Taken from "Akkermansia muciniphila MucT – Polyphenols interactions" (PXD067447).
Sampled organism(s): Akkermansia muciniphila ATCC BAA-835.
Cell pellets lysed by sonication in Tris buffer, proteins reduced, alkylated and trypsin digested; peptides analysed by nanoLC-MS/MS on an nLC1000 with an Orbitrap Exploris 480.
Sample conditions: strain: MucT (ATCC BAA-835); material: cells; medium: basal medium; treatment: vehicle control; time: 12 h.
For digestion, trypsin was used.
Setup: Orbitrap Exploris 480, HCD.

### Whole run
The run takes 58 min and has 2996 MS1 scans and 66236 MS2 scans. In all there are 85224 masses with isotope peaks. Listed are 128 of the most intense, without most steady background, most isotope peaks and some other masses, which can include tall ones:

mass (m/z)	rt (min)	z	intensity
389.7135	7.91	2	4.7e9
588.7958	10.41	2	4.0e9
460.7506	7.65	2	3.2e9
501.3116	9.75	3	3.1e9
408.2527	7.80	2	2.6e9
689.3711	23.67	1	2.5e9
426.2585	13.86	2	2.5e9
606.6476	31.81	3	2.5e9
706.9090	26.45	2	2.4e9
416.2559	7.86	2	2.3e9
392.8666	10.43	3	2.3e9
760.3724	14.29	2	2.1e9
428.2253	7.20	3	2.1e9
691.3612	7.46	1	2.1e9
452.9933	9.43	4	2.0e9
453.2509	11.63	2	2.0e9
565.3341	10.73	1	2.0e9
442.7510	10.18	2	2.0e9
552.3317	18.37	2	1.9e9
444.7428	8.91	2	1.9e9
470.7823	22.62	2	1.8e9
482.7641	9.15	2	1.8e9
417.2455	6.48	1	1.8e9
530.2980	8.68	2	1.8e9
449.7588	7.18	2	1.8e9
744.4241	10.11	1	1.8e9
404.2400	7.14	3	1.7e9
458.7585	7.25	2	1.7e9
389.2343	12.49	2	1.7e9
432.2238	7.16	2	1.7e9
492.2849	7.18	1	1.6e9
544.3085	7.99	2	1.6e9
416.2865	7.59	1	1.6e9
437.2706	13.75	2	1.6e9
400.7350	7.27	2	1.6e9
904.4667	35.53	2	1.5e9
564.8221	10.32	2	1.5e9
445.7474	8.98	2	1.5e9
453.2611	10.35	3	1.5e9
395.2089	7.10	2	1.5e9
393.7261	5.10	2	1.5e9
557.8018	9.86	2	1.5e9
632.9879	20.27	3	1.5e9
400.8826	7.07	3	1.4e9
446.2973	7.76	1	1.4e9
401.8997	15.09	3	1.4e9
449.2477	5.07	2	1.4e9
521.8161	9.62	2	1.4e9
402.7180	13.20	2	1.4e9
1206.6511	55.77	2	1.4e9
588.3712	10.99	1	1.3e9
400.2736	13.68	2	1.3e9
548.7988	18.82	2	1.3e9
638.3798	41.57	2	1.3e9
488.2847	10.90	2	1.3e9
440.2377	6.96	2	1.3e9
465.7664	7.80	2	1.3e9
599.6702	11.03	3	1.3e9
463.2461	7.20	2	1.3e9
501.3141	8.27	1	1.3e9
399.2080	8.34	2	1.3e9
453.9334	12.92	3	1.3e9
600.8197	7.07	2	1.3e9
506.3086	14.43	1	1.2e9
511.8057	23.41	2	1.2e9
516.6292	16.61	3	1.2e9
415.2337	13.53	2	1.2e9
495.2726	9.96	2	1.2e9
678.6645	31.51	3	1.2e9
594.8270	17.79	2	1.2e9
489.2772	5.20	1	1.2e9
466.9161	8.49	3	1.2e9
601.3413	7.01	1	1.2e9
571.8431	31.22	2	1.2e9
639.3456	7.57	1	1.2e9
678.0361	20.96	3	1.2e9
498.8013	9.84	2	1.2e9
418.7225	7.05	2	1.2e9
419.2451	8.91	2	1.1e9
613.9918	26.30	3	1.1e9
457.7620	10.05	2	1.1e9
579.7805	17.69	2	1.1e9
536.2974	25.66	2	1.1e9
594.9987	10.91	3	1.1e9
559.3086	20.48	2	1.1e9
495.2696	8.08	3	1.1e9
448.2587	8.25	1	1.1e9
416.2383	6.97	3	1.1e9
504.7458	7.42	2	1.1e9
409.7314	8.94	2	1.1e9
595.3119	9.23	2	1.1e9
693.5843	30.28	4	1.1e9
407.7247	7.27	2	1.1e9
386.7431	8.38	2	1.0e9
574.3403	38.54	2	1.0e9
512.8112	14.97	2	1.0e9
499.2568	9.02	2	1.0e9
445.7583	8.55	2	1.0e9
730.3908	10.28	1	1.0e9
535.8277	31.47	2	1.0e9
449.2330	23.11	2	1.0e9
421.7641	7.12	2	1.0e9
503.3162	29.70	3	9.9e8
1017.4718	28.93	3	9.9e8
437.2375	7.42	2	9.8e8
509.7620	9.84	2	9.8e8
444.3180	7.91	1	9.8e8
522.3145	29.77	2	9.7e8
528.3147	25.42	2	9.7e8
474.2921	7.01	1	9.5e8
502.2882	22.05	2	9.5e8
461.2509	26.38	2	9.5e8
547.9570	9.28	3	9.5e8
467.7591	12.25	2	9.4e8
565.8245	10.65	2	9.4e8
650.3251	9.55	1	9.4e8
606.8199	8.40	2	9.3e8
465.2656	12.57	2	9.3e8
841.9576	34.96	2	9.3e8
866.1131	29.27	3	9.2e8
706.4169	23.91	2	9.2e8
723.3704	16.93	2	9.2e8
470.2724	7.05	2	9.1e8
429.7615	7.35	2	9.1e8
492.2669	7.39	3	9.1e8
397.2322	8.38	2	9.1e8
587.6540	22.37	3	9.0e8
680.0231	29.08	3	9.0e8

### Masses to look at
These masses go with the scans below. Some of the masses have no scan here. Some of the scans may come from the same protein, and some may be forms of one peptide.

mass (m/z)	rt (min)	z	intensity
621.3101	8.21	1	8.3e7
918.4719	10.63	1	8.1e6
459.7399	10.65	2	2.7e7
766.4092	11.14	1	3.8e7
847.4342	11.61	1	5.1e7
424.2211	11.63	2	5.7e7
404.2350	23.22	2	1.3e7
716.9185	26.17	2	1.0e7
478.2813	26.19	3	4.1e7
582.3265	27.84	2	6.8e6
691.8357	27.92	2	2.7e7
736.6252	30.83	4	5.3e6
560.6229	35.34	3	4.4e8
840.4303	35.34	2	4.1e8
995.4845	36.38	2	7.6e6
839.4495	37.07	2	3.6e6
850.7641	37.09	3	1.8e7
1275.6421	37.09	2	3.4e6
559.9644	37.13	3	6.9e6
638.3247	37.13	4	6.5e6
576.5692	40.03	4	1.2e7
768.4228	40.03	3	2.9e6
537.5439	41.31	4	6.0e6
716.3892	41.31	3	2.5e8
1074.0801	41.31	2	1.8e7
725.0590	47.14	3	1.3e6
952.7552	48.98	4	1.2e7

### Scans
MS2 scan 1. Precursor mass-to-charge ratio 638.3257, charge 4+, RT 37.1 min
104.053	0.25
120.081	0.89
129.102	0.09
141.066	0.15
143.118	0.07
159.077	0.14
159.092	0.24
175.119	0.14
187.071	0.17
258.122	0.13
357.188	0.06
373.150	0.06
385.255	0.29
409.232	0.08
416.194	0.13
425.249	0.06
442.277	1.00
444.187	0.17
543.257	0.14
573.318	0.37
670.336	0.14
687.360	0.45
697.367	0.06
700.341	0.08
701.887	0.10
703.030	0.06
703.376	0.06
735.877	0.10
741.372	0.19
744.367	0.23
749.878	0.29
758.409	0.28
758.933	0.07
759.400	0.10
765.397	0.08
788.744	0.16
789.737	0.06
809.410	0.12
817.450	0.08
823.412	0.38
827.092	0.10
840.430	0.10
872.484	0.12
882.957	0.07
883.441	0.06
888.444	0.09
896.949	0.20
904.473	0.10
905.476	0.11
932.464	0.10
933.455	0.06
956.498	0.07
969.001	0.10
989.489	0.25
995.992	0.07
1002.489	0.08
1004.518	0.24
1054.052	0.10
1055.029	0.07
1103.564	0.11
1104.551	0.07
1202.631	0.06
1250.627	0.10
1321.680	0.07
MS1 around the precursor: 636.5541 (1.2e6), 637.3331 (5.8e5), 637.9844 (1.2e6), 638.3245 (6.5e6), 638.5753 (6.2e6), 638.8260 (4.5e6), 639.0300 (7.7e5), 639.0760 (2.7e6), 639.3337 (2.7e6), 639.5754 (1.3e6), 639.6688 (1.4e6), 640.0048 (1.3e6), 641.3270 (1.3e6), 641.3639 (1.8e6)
Match: ADAWVAEKGSRPMVFFANMGPLR (very strong, 99%)
Protein: Methylmalonyl-CoA mutase (Amuc_1984, B2UNS9)
Explained peaks: 104.05 immonium M, 120.08 immonium F, 159.08 a2, 159.09 immonium W, 175.12 y1, 187.07 b2, 258.12 AW internal, 373.15 DAW internal, 385.26 y3, 416.19 a4, 425.25 y4-NH3, 442.28 y4, 444.19 b4, 543.26 b5, 573.32 y5, 670.34 y6-NH3, 687.36 y6, 700.34 b13++, 703.03 y19+++, 741.37 y7-NH3, 749.88 b14++, 758.41 y7, 788.74 y21+++, 823.41 b15++, 827.09 y22+++, 840.43 y15++, 888.44 y8-NH3, 896.95 b16++, 904.47 y16++, 905.48 y8, 932.46 b17++, 969.00 y17++, 989.49 b18++, 995.99 y18-NH3++, 1004.52 y18++, 1054.05 y19++, 1250.63 b12-H2O

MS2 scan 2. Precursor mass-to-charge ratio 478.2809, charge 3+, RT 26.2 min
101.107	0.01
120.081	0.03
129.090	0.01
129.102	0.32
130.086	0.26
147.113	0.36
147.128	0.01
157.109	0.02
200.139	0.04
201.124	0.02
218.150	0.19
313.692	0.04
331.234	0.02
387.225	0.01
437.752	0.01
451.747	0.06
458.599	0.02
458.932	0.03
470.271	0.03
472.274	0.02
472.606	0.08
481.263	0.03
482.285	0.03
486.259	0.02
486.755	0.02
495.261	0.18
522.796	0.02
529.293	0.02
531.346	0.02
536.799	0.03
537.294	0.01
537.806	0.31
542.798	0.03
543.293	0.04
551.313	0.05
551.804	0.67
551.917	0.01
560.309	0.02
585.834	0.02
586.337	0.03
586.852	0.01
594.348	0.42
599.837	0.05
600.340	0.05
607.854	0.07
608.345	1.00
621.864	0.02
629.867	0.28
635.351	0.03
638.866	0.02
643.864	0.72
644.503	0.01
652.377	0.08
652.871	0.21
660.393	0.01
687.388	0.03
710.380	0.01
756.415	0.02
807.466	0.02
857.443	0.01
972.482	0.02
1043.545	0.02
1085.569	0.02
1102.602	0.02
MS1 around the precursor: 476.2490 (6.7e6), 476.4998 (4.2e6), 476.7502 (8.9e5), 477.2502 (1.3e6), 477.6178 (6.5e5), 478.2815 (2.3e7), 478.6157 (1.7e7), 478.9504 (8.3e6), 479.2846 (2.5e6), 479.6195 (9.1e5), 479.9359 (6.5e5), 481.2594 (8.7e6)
Match: RLAERFESLLAK (very strong, 99%)
Protein: Methylmalonyl-CoA mutase (Amuc_1984, B2UNS9)
Explained peaks: 101.11 immonium K, 120.08 immonium F, 129.10 y1-H2O, 130.09 y1-NH3, 147.11 y1, 200.14 y2-H2O, 201.12 y2-NH3, 218.15 y2, 313.69 b5++, 331.23 y3, 387.23 b6++, 451.75 b7++, 470.27 b4, 472.27 p-H2O+++, 472.61 p-NH3+++, 482.29 y8++, 486.26 b8-H2O++, 495.26 b8++, 531.35 y5, 537.81 y9-H2O++, 542.80 b9-H2O++, 543.29 b9-NH3++, 551.80 b9++, 599.84 b10-NH3++, 600.34 b10-NH3++ isotope, 608.35 b10++, 629.87 y11-H2O++, 635.35 b11-NH3++, 638.87 y11++, 643.86 b11++, 660.39 y6, 756.42 b6-NH3, 807.47 y7, 972.48 b8-NH3, 1085.57 b9-NH3, 1102.60 b9

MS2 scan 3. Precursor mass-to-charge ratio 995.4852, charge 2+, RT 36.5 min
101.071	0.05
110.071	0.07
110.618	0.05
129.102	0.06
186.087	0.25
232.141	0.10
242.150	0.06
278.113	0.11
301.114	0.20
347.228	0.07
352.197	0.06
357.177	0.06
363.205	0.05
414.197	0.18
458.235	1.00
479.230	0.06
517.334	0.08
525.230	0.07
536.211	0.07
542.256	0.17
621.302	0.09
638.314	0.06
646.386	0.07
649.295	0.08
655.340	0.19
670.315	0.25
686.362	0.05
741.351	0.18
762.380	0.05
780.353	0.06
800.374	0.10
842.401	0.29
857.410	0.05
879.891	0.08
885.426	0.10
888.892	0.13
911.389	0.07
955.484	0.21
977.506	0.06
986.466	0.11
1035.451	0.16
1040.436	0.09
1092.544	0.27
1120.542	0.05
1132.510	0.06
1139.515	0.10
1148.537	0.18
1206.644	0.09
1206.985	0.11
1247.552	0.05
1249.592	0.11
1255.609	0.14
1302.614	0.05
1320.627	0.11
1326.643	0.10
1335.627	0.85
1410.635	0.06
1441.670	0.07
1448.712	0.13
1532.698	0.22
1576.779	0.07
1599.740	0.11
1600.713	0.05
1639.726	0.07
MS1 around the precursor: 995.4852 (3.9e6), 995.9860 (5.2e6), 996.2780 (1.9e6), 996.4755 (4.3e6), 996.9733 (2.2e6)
Match: NADIQLPVVEMSVDSACKA (very strong, 99%)
Protein: Methylmalonyl-CoA mutase (Amuc_1984, B2UNS9)
Explained peaks: 101.07 immonium Q, 186.09 b2, 301.11 b3, 357.18 DIQ internal, 414.20 b4, 479.23 y5, 525.23 b5-NH3, 542.26 b5, 638.31 b6-NH3, 655.34 b6, 780.35 y8, 911.39 y9, 1040.44 y10, 1139.52 y11, 1335.63 y13, 1448.71 y14, 1576.78 y15

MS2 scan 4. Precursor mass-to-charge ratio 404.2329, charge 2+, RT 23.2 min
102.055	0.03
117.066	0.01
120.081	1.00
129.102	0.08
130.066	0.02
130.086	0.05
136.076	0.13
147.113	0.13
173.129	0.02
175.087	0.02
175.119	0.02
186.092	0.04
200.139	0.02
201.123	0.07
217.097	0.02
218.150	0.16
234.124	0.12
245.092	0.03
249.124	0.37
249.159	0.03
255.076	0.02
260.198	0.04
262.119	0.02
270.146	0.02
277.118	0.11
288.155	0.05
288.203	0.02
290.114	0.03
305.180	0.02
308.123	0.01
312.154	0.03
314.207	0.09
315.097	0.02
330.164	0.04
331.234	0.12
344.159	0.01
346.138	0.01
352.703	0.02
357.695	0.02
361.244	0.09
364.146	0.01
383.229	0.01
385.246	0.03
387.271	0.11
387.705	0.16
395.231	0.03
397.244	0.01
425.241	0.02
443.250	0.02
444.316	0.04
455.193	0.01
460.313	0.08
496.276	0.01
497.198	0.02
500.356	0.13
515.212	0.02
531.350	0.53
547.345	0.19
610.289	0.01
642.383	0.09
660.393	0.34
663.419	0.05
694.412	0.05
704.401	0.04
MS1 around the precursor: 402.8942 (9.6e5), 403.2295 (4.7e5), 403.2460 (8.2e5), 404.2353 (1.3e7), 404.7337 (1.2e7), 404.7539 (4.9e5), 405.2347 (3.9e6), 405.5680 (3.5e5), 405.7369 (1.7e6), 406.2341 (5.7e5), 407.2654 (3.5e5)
Against scan 2, this peptide measures about 625.37 Da lighter. Recurring here: that scan's y1, y2, y3, y5 and y6.
Match: FESLLAK (very strong, 99%)
Protein: Methylmalonyl-CoA mutase (Amuc_1984, B2UNS9)
Explained peaks: 102.06 immonium E, 120.08 immonium F, 129.10 y1-H2O, 130.09 y1-NH3, 147.11 y1, 200.14 y2-H2O, 201.12 y2-NH3, 218.15 y2, 249.12 a2, 277.12 b2, 312.15 ESL-H2O internal, 314.21 y3-NH3, 330.16 ESL internal, 331.23 y3, 346.14 b3-H2O, 385.25 SLLA internal, 395.23 p-H2O++, 443.25 ESLL internal, 444.32 y4, 531.35 y5, 642.38 y6-H2O, 660.39 y6

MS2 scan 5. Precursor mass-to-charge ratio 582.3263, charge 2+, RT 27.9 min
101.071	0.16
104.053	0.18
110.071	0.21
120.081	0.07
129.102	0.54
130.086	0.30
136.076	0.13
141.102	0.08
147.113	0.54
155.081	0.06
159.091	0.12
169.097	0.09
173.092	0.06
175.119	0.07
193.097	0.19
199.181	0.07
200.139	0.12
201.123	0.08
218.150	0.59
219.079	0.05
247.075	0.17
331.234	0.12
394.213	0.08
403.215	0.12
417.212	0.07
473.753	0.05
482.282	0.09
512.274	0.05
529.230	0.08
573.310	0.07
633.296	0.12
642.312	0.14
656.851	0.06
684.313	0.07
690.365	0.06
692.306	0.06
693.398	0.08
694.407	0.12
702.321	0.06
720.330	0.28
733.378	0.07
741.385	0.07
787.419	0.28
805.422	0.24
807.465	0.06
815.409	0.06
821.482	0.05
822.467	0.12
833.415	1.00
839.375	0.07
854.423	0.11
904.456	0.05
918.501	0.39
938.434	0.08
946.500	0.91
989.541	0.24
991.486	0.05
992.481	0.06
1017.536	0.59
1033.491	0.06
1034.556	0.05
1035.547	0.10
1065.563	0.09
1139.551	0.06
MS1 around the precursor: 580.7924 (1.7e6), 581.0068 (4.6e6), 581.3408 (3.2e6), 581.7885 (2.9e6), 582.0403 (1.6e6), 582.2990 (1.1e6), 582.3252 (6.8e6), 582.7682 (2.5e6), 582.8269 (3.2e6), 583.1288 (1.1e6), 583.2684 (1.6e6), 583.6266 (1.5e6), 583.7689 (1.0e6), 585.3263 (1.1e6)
Compared with scan 2, this peptide measures about 269.18 Da lighter. Shared peaks include scan 2's y1, y2, y3, y7 and y8++. Moved by the same mass, divided by the ion's charge: scan 2's b9 to 833.42 (b7 here), b9++ to 417.21 (b7++ here), b10++ to 473.75 (b8++ here).
Match: AERFESLLAK (very strong, 99%)
Protein: Methylmalonyl-CoA mutase (Amuc_1984, B2UNS9)
Explained peaks: 120.08 immonium F, 129.10 y1-H2O, 130.09 y1-NH3, 147.11 y1, 173.09 a2, 200.14 y2-H2O, 201.12 y2-NH3, 218.15 y2, 331.23 y3, 417.21 b7++, 473.75 b8++, 482.28 y8++, 633.30 b5, 702.32 b6-H2O, 720.33 b6, 805.42 a7, 807.47 y7, 815.41 b7-H2O, 833.42 b7, 918.50 a8, 946.50 b8, 989.54 a9, 1017.54 b9

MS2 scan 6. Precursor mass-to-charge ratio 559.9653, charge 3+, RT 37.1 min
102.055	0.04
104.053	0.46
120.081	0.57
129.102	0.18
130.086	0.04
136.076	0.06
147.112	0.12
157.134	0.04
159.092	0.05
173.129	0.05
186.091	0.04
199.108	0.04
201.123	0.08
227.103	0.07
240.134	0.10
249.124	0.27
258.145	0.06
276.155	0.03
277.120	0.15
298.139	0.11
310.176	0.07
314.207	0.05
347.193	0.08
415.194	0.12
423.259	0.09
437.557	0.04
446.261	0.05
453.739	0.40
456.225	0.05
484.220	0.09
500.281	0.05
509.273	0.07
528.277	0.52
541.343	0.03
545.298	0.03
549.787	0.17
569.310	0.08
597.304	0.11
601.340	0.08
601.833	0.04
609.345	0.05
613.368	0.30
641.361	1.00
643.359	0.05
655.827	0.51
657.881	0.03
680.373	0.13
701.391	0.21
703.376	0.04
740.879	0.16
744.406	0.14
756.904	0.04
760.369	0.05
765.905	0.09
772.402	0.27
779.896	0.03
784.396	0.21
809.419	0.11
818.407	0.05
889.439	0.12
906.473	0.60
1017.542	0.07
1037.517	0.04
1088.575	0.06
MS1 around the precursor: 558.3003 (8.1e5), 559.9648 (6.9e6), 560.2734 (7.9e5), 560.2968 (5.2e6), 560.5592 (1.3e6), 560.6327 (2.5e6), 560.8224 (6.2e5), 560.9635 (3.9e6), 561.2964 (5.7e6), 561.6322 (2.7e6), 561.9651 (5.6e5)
Compared with scan 4, the neutral mass is about 870.42 Da heavier. The peaks in common include that scan's b2 and y1. Shifted by that mass: that scan's y2 to 1088.58 (y10 here).
Match: FESLLAKADAWVAEK (very strong, 99%)
Protein: Methylmalonyl-CoA mutase (Amuc_1984, B2UNS9)
Explained peaks: 102.06 immonium E, 120.08 immonium F, 129.10 y1-H2O, 130.09 y1-NH3, 147.11 y1, 159.09 immonium W, 249.12 a2, 258.15 y2-H2O, 276.16 y2, 277.12 b2, 314.21 SLL internal, 347.19 y3, 446.26 y4, 509.27 y9++, 601.34 y11++, 657.88 y12++, 701.39 y13++, 703.38 y6, 756.90 y14-H2O++, 765.91 y14++, 818.41 y7, 889.44 y8, 1017.54 y9, 1088.58 y10

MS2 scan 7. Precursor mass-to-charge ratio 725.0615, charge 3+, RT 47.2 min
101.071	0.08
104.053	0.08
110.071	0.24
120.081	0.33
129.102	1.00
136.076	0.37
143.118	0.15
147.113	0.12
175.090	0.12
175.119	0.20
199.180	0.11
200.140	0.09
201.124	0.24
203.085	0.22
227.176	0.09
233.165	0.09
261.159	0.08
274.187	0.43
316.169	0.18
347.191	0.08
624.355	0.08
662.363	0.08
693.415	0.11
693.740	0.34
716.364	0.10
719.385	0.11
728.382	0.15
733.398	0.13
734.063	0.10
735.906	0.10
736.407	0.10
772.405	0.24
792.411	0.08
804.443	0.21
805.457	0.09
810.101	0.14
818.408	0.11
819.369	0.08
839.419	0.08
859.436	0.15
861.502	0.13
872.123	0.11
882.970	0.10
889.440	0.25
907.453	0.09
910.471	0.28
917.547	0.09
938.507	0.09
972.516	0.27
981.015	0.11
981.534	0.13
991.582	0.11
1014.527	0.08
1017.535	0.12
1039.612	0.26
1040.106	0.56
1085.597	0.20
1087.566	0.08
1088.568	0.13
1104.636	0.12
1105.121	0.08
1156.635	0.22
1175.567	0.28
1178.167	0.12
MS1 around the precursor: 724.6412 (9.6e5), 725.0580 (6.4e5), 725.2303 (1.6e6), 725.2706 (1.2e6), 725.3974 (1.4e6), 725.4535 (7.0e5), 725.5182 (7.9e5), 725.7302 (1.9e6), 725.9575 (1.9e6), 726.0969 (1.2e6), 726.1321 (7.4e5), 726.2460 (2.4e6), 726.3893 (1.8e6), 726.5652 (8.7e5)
Against scan 6, the neutral mass is about 495.29 Da heavier. Recurring here: that scan's y1, y3, y7, y8, y9 and y10. Shifted by that mass: that scan's b2 to 772.41 (b6 here).
Match: (+26.02)-LAERFESLLAKADAWVAEK (moderate, 65%)
Protein: Methylmalonyl-CoA mutase (Amuc_1984, B2UNS9), if the peptide is right
Explained peaks: 120.08 immonium F, 129.10 y1-H2O, 147.11 y1, 347.19 y3, 719.39 p-NH3+++, 735.91 b13++, 736.41 b13++ isotope, 772.41 b6, 818.41 y7, 859.44 b7, 889.44 y8, 972.52 b8, 1017.54 y9, 1085.60 b9, 1088.57 y10, 1156.64 b10

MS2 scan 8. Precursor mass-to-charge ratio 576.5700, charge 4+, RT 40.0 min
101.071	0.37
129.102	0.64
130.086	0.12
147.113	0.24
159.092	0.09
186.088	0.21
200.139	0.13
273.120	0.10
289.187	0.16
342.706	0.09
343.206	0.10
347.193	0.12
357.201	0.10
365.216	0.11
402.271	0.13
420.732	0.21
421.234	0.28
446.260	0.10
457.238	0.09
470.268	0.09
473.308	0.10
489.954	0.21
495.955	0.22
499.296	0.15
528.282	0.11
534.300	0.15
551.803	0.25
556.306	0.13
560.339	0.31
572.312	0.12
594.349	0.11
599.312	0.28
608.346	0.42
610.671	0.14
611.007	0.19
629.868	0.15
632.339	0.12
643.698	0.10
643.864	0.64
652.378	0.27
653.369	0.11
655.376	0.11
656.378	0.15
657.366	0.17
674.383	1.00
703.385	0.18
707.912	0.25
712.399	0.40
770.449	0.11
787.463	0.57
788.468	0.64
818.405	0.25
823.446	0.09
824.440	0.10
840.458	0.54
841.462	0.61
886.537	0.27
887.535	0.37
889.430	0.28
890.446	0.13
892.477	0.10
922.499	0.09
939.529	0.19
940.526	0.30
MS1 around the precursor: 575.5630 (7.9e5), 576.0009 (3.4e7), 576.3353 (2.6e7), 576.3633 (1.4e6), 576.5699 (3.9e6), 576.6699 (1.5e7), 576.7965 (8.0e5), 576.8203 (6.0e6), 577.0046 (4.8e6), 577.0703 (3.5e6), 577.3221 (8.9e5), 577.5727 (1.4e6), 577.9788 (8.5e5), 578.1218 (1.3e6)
Relative to scan 6, this peptide measures about 625.38 Da heavier. Recurring here: that scan's y1, y3, y4 and y7.
Match: RLAERFESLLAKADAWVAEK (very strong, 99%)
Protein: Methylmalonyl-CoA mutase (Amuc_1984, B2UNS9)
Explained peaks: 129.10 y1-H2O, 130.09 y1-NH3, 147.11 y1, 159.09 immonium W, 347.19 y3, 446.26 y4, 470.27 b4, 495.96 b13+++, 534.30 b14+++, 551.80 b9++, 572.31 p-NH3++++, 608.35 b10++, 632.34 y5, 643.86 b11++, 707.91 b12++, 818.41 y7
Further peaks fit a co-eluting peptide: ANVKDALQVLNSALAAK (3+), giving 186.09 b2, 289.19 y3, 402.27 y4, 473.31 y5, 560.34 y6, 599.31 b6, 674.38 y7, 712.40 b7, 787.46 y8, 840.46 b8, 886.54 y9, 939.53 b9

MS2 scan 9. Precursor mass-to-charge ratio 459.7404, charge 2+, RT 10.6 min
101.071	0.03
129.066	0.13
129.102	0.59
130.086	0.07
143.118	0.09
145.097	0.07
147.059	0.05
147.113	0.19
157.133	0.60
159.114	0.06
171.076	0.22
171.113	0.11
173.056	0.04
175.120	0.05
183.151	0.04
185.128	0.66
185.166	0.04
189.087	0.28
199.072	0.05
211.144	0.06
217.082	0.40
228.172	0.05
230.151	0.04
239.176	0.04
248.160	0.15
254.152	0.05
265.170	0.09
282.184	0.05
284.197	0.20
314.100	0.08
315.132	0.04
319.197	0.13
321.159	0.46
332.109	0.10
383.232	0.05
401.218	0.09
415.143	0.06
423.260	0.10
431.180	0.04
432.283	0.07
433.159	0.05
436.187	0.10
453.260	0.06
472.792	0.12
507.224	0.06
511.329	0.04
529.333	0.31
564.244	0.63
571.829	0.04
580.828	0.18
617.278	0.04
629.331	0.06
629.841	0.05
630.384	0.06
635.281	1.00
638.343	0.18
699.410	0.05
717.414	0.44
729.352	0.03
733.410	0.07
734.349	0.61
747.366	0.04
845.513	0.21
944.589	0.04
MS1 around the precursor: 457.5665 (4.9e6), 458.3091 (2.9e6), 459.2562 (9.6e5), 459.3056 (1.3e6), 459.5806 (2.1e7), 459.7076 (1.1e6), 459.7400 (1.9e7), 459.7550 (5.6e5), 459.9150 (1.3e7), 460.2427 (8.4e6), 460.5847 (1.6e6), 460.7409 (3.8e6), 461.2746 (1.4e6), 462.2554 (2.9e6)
Match: ALVAGADC(+71.04)K (strong, 90%)
Protein: Methylmalonyl-CoA mutase (Amuc_1984, B2UNS9)
Explained peaks: 101.07 AG-CO internal, 129.07 AG internal, 129.10 y1-H2O, 130.09 y1-NH3, 143.12 VA-CO internal, 147.11 y1, 157.13 a2, 171.11 VA internal, 185.13 b2, 284.20 b3, 315.13 AGAD internal, 321.16 y2, 436.19 y3, 507.22 y4, 564.24 y5, 635.28 y6, 734.35 y7

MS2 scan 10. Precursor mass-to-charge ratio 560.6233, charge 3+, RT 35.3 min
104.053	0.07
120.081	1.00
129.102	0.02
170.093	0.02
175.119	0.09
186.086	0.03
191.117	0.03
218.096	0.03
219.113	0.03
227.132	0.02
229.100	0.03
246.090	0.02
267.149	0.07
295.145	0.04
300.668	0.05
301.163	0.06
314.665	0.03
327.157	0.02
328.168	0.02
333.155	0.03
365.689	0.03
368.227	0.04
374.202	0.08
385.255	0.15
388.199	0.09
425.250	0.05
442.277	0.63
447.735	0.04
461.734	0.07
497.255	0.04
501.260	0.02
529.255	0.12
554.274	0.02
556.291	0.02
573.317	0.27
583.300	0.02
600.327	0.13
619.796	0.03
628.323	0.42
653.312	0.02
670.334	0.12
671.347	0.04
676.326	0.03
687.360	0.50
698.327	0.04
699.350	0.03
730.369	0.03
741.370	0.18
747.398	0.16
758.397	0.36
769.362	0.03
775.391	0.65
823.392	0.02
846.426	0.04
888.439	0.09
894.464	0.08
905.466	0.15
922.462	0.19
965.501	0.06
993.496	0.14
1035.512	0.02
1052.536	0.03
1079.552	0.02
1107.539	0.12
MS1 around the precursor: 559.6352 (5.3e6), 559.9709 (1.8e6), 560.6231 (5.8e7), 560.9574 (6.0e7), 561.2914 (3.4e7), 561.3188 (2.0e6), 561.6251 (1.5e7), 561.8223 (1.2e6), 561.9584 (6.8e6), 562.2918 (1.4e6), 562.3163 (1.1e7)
Relative to scan 1, the neutral mass is about 870.43 Da lighter. Recurring here: that scan's y1, y3, y4, y5, y6, y7 and y8. Moved by the same mass, divided by the ion's charge: scan 1's b14++ to 314.67 (b6++ here), b15++ to 388.20 (b7++ here), b16++ to 461.73 (b8++ here), b17++ to 497.26 (b9++ here), b18++ to 554.27 (b10++ here).
Match: GSRPMVFFANMGPLR (very strong, 99%)
Protein: Methylmalonyl-CoA mutase (Amuc_1984, B2UNS9)
Explained peaks: 104.05 immonium M, 120.08 immonium F, 175.12 y1, 186.09 AN internal, 191.12 FA-CO internal, 218.10 NM-CO internal, 219.11 FA internal, 229.10 PM internal, 246.09 NM internal, 267.15 FF-CO internal, 295.15 FF internal, 301.16 b3, 314.67 b6++, 328.17 PMV internal, 333.16 FAN internal, 368.23 y3-NH3, 385.26 y3, 388.20 b7++, 425.25 y4-NH3, 442.28 y4, 461.73 b8++, 497.26 b9++, 501.26 a5, 529.26 b5, 554.27 b10++, 556.29 y5-NH3, 573.32 y5, 600.33 a6, 619.80 b11++, 628.32 b6, 670.33 y6-NH3, 687.36 y6, 741.37 y7-NH3, 747.40 a7, 758.40 y7, 775.39 b7, 888.44 y8-NH3, 894.46 a8, 905.47 y8, 922.46 b8, 965.50 a9, 993.50 b9, 1035.51 y9-NH3, 1052.54 y9, 1079.55 a10, 1107.54 b10

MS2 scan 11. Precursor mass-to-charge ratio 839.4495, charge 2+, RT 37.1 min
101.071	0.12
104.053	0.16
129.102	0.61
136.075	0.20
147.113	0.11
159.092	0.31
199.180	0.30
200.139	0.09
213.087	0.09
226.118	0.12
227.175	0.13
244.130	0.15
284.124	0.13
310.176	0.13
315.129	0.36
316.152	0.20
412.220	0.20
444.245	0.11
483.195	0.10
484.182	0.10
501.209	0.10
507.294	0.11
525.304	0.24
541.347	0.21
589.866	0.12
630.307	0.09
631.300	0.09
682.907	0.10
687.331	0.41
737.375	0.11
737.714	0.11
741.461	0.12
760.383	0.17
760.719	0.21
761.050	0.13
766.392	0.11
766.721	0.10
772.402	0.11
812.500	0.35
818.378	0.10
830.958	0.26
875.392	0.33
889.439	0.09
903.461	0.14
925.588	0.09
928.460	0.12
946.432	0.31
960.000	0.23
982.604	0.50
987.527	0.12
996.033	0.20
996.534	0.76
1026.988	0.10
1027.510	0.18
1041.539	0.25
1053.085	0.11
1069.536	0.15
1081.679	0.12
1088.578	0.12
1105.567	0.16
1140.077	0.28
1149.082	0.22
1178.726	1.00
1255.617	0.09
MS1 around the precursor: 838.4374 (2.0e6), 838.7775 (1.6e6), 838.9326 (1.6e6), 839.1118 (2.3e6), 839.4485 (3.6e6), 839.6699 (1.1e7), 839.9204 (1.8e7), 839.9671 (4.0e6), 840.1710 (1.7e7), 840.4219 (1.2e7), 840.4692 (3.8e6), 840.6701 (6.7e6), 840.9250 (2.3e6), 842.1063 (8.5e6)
The same neutral mass as scan 6, at another charge and at about the same time. The peaks in common include that scan's y1, y8 and y10.
Match: FESLLAKADAWVAEK (weak, 55%)
Protein: Methylmalonyl-CoA mutase (Amuc_1984, B2UNS9), if the peptide is right
Explained peaks: 129.10 y1-H2O, 147.11 y1, 159.09 immonium W, 766.39 b14++, 889.44 y8, 1088.58 y10
Further peaks fit a co-eluting peptide: QGEWPVGIATVPAVVR (2+), giving 315.13 b3, 501.21 b4, 541.35 y5, 741.46 y7, 812.50 y8, 925.59 y9, 982.60 y10, 1081.68 y11, 1178.73 y12

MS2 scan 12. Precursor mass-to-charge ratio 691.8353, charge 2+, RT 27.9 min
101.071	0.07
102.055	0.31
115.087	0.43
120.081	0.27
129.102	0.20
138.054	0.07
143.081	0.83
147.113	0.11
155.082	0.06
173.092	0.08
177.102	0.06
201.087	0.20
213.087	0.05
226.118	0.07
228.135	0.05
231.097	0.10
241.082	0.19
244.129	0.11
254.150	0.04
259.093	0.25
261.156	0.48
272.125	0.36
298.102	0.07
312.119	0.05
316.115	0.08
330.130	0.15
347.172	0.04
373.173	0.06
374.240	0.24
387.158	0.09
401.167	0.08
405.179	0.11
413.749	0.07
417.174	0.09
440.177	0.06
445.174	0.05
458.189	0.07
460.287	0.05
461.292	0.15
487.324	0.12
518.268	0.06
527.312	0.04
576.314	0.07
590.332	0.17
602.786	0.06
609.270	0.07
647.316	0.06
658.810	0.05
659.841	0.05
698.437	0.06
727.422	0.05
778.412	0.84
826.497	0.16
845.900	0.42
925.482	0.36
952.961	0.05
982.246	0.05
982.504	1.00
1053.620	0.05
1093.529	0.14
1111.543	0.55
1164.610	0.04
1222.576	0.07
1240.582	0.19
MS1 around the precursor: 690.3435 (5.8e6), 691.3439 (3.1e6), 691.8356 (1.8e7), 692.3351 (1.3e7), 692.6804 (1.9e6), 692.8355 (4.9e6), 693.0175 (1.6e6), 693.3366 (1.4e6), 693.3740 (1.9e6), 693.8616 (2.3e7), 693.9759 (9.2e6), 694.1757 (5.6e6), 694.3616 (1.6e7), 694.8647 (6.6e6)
Match: AAEEGFSTCLINK (very strong, 99%)
Protein: Methylmalonyl-CoA mutase (Amuc_1984, B2UNS9)
Explained peaks: 102.06 immonium E, 115.09 a2, 120.08 immonium F, 129.10 y1-H2O, 143.08 b2, 147.11 y1, 173.09 AE-CO internal, 201.09 AE internal, 228.14 IN internal, 231.10 EE-CO internal, 241.08 EE-H2O internal, 244.13 a3, 259.09 EE internal, 261.16 y2, 272.13 b3, 298.10 EEG-H2O internal, 312.12 AEE-H2O internal, 316.12 EEG internal, 330.13 AEE internal, 373.17 a4, 374.24 y3, 401.17 b4, 405.18 STCL internal, 440.18 b5-H2O, 458.19 b5, 487.32 y4, 590.33 y5, 647.32 y12-H2O++, 778.41 y7, 925.48 y8, 982.50 y9, 1093.53 y10-H2O, 1111.54 y10, 1222.58 y11-H2O, 1240.58 y11

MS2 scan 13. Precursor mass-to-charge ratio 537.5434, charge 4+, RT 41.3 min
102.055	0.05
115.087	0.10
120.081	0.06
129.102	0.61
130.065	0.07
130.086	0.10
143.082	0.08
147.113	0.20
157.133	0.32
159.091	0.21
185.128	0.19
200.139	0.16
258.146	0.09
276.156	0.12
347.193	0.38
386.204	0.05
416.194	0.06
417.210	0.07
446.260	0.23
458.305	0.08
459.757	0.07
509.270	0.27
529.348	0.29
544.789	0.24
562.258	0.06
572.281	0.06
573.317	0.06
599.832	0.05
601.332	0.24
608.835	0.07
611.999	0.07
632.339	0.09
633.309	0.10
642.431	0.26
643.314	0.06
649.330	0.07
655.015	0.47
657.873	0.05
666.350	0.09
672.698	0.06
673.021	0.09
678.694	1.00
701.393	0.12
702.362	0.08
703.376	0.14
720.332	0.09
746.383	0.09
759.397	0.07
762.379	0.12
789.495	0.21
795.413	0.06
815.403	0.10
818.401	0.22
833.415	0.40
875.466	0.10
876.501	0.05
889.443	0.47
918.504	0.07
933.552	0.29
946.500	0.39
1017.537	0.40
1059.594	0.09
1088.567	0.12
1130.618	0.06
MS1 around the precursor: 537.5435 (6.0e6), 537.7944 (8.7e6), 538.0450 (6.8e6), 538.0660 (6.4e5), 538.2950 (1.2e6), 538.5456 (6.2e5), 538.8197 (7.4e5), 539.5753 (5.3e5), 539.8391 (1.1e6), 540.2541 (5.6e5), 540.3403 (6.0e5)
Relative to scan 8, this peptide measures about 156.11 Da lighter. The peaks in common include scan 8's y1, y3, y4, y5 and y7.
Match: LAERFESLLAKADAWVAEK (very strong, 99%)
Protein: Methylmalonyl-CoA mutase (Amuc_1984, B2UNS9)
Explained peaks: 102.06 immonium E, 120.08 immonium F, 129.10 y1-H2O, 130.09 y1-NH3, 147.11 y1, 157.13 a2, 159.09 immonium W, 185.13 b2, 200.14 AK internal, 258.15 y2-H2O, 276.16 y2, 347.19 y3, 386.20 AKAD internal, 417.21 b7++, 446.26 y4, 509.27 y9++, 544.79 y10++, 562.26 ERFE internal, 601.33 y11++, 612.00 y16+++, 632.34 y5, 655.02 y17+++, 657.87 y12++, 678.69 y18+++, 701.39 y13++, 703.38 y6, 746.38 b6, 815.40 b7-H2O, 818.40 y7, 833.42 b7, 889.44 y8, 918.50 a8, 946.50 b8, 1017.54 y9, 1088.57 y10, 1130.62 b10
Further peaks fit a co-eluting peptide: AAGSFLALLGR (2+), giving 143.08 b2, 458.31 y4, 529.35 y5, 642.43 y6, 789.50 y7, 933.55 y9

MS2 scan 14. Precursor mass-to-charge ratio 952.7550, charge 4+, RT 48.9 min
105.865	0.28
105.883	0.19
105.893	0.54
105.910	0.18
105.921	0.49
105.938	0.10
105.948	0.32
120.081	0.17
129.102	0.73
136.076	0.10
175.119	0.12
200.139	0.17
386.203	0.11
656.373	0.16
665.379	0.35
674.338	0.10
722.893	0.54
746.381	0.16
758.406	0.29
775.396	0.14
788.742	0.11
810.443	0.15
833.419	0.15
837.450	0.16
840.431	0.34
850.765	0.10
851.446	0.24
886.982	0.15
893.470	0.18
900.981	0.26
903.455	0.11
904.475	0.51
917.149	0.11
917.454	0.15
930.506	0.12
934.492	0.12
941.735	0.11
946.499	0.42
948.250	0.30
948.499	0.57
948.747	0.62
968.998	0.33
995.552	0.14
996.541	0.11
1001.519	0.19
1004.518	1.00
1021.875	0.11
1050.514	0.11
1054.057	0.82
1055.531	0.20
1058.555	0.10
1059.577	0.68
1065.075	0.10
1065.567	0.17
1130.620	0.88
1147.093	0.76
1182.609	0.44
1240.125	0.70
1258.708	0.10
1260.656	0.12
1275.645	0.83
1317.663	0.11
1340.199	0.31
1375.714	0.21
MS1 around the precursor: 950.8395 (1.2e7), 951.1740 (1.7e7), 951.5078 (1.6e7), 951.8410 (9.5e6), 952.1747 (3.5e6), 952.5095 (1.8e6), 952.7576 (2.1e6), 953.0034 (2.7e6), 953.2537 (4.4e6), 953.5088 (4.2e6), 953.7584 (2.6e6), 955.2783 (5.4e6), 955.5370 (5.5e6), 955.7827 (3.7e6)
Against scan 1, the neutral mass is about 1257.72 Da heavier. Recurring here: scan 1's y1, y7, y15++, y16++, y17++, y18++, y19++ and y21+++.
Match: LAERFESLLAKADAWVAEKGSRPMVFFANMGPLR (very strong, 99%)
Protein: Methylmalonyl-CoA mutase (Amuc_1984, B2UNS9)
Explained peaks: 120.08 immonium F, 175.12 y1, 200.14 AK internal, 386.20 AKAD internal, 656.37 b12-H2O++, 665.38 b12++, 722.89 b13++, 746.38 b6, 758.41 y7, 788.74 y21+++, 810.44 b22+++, 833.42 b7, 840.43 y15++, 850.77 y23+++, 851.45 b15++, 893.47 y24+++, 900.98 b16++, 904.48 y16++, 917.15 y25+++, 946.50 b8, 948.25 p-H2O++++, 948.50 p-NH3++++, 948.75 p-NH3++++ isotope, 969.00 y17++, 1004.52 y18++, 1054.06 y19++, 1059.58 b9, 1065.08 b19++, 1130.62 b10, 1147.09 y20++, 1182.61 y21++, 1240.13 y22++, 1258.71 b11, 1275.65 y23++

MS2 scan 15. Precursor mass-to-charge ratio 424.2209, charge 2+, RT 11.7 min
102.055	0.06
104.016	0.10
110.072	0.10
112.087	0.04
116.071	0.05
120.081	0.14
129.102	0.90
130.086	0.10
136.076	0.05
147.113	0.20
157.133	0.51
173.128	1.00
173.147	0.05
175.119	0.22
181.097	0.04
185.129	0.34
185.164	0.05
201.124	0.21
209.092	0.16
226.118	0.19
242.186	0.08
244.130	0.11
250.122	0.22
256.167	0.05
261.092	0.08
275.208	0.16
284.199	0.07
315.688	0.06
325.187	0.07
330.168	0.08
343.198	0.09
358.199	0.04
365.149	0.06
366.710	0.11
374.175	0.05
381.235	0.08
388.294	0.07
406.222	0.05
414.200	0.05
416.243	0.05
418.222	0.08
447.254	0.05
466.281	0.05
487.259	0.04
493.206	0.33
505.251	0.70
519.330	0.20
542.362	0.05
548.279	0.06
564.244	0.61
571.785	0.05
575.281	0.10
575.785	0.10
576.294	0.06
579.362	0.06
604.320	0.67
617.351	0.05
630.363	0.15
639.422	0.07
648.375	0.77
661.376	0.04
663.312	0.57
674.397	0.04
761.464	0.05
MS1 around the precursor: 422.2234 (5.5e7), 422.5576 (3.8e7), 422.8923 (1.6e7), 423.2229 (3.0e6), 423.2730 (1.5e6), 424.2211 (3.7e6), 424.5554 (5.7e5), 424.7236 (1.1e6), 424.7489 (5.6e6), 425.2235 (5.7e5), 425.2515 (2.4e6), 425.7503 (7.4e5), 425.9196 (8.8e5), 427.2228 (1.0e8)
Relative to scan 9, the neutral mass is about 71.04 Da lighter. Recurring here: scan 9's b2, b3 and y1. Shifted by that mass: that scan's y2 to 250.12, y3 to 365.15, y5 to 493.21, y6 to 564.24, y7 to 663.31.
Match: ALVAGADCK (very strong, 99%)
Protein: Methylmalonyl-CoA mutase (Amuc_1984, B2UNS9)
Explained peaks: 129.10 y1-H2O, 130.09 y1-NH3, 147.11 y1, 157.13 a2, 185.13 b2, 250.12 y2, 284.20 b3, 365.15 y3, 493.21 y5, 564.24 y6, 663.31 y7
Further peaks fit a co-eluting peptide: SLEMIKK (2+), giving 201.12 b2, 275.21 y2, 330.17 b3, 388.29 y3, 519.33 y4, 648.38 y5, 761.46 y6

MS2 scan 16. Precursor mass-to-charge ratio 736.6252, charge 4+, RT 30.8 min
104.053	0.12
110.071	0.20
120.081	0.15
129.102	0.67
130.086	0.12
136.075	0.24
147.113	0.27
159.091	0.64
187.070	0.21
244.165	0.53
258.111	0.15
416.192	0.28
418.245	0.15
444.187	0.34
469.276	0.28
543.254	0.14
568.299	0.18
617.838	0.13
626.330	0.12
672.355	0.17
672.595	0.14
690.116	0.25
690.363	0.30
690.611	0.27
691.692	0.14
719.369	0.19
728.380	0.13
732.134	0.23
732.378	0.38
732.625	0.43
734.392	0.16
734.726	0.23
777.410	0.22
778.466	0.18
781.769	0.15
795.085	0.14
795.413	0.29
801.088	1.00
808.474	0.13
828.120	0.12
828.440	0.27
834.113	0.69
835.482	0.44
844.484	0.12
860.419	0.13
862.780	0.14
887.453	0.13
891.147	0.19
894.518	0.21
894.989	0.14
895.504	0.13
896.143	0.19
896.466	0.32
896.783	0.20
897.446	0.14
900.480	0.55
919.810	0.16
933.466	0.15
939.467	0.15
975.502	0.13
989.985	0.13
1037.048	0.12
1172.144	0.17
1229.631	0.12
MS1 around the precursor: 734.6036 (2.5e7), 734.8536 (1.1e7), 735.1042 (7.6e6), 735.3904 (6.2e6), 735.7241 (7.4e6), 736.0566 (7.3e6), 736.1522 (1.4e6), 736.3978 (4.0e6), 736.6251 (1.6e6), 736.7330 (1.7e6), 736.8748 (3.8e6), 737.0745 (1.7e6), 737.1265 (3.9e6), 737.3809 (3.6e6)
Compared with scan 1, the neutral mass is about 393.20 Da heavier. The peaks in common include that scan's b2, b4 and b5. Moved by the same mass, divided by the ion's charge: that scan's y3 to 778.47 (y6 here), y4 to 835.48 (y7 here), y15++ to 1037.05 (y18++ here), y19+++ to 834.11 (y22+++ here), y21+++ to 919.81 (y24+++ here).
Match: ADAWVAEKGSRPMVFFANMGPLRQHK (strong, 90%)
Protein: Methylmalonyl-CoA mutase (Amuc_1984, B2UNS9)
Explained peaks: 104.05 immonium M, 110.07 immonium H, 120.08 immonium F, 129.10 y1-H2O, 130.09 y1-NH3, 147.11 y1, 159.09 immonium W, 187.07 b2, 258.11 b3, 416.19 a4, 418.25 y7++, 444.19 b4, 543.25 b5, 672.36 y23++++, 691.69 y18+++, 732.13 p-H2O++++, 732.38 p-NH3++++, 732.63 p-NH3++++ isotope, 734.39 y19+++, 734.73 y19+++ isotope, 777.41 y20+++, 778.47 y6, 801.09 y21+++, 834.11 y22+++, 835.48 y7, 887.45 b24+++, 896.14 y23+++, 919.81 y24+++, 1037.05 y18++

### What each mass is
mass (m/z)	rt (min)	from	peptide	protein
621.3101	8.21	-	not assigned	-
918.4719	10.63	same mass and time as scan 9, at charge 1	ALVAGADC(+71.04)K	Methylmalonyl-CoA mutase (B2UNS9)
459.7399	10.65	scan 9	ALVAGADC(+71.04)K	Methylmalonyl-CoA mutase (B2UNS9)
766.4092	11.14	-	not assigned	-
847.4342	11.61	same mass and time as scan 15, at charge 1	ALVAGADCK	Methylmalonyl-CoA mutase (B2UNS9)
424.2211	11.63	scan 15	ALVAGADCK	Methylmalonyl-CoA mutase (B2UNS9)
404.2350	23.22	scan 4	FESLLAK	Methylmalonyl-CoA mutase (B2UNS9)
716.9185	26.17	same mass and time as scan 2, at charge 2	RLAERFESLLAK	Methylmalonyl-CoA mutase (B2UNS9)
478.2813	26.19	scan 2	RLAERFESLLAK	Methylmalonyl-CoA mutase (B2UNS9)
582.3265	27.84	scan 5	AERFESLLAK	Methylmalonyl-CoA mutase (B2UNS9)
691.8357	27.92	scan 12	AAEEGFSTCLINK	Methylmalonyl-CoA mutase (B2UNS9)
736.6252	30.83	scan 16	ADAWVAEKGSRPMVFFANMGPLRQHK	Methylmalonyl-CoA mutase (B2UNS9)
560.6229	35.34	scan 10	GSRPMVFFANMGPLR	Methylmalonyl-CoA mutase (B2UNS9)
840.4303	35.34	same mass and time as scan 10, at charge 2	GSRPMVFFANMGPLR	Methylmalonyl-CoA mutase (B2UNS9)
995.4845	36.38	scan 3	NADIQLPVVEMSVDSACKA	Methylmalonyl-CoA mutase (B2UNS9)
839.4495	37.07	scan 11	FESLLAKADAWVAEK (uncertain)	Methylmalonyl-CoA mutase (B2UNS9), if the peptide is right
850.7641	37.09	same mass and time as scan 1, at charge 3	ADAWVAEKGSRPMVFFANMGPLR	Methylmalonyl-CoA mutase (B2UNS9)
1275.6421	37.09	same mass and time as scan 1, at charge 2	ADAWVAEKGSRPMVFFANMGPLR	Methylmalonyl-CoA mutase (B2UNS9)
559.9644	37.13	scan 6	FESLLAKADAWVAEK	Methylmalonyl-CoA mutase (B2UNS9)
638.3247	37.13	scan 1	ADAWVAEKGSRPMVFFANMGPLR	Methylmalonyl-CoA mutase (B2UNS9)
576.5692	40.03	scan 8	RLAERFESLLAKADAWVAEK	Methylmalonyl-CoA mutase (B2UNS9)
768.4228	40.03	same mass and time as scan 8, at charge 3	RLAERFESLLAKADAWVAEK	Methylmalonyl-CoA mutase (B2UNS9)
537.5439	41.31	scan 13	LAERFESLLAKADAWVAEK	Methylmalonyl-CoA mutase (B2UNS9)
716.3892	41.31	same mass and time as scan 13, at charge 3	LAERFESLLAKADAWVAEK	Methylmalonyl-CoA mutase (B2UNS9)
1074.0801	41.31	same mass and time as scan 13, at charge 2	LAERFESLLAKADAWVAEK	Methylmalonyl-CoA mutase (B2UNS9)
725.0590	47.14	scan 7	(+26.02)-LAERFESLLAKADAWVAEK (uncertain)	Methylmalonyl-CoA mutase (B2UNS9), if the peptide is right
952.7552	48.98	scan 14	LAERFESLLAKADAWVAEKGSRPMVFFANMGPLR	Methylmalonyl-CoA mutase (B2UNS9)

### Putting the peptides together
- Scans 1, 2, 3, 4, 5, 6, 8, 9, 10, 12, 13, 14, 15 and 16: 13 peptides of Methylmalonyl-CoA mutase (Amuc_1984, B2UNS9). These scans cover residues 483-522 and 536-573 of its 684 residues. Scans 7 and 11 may belong here too.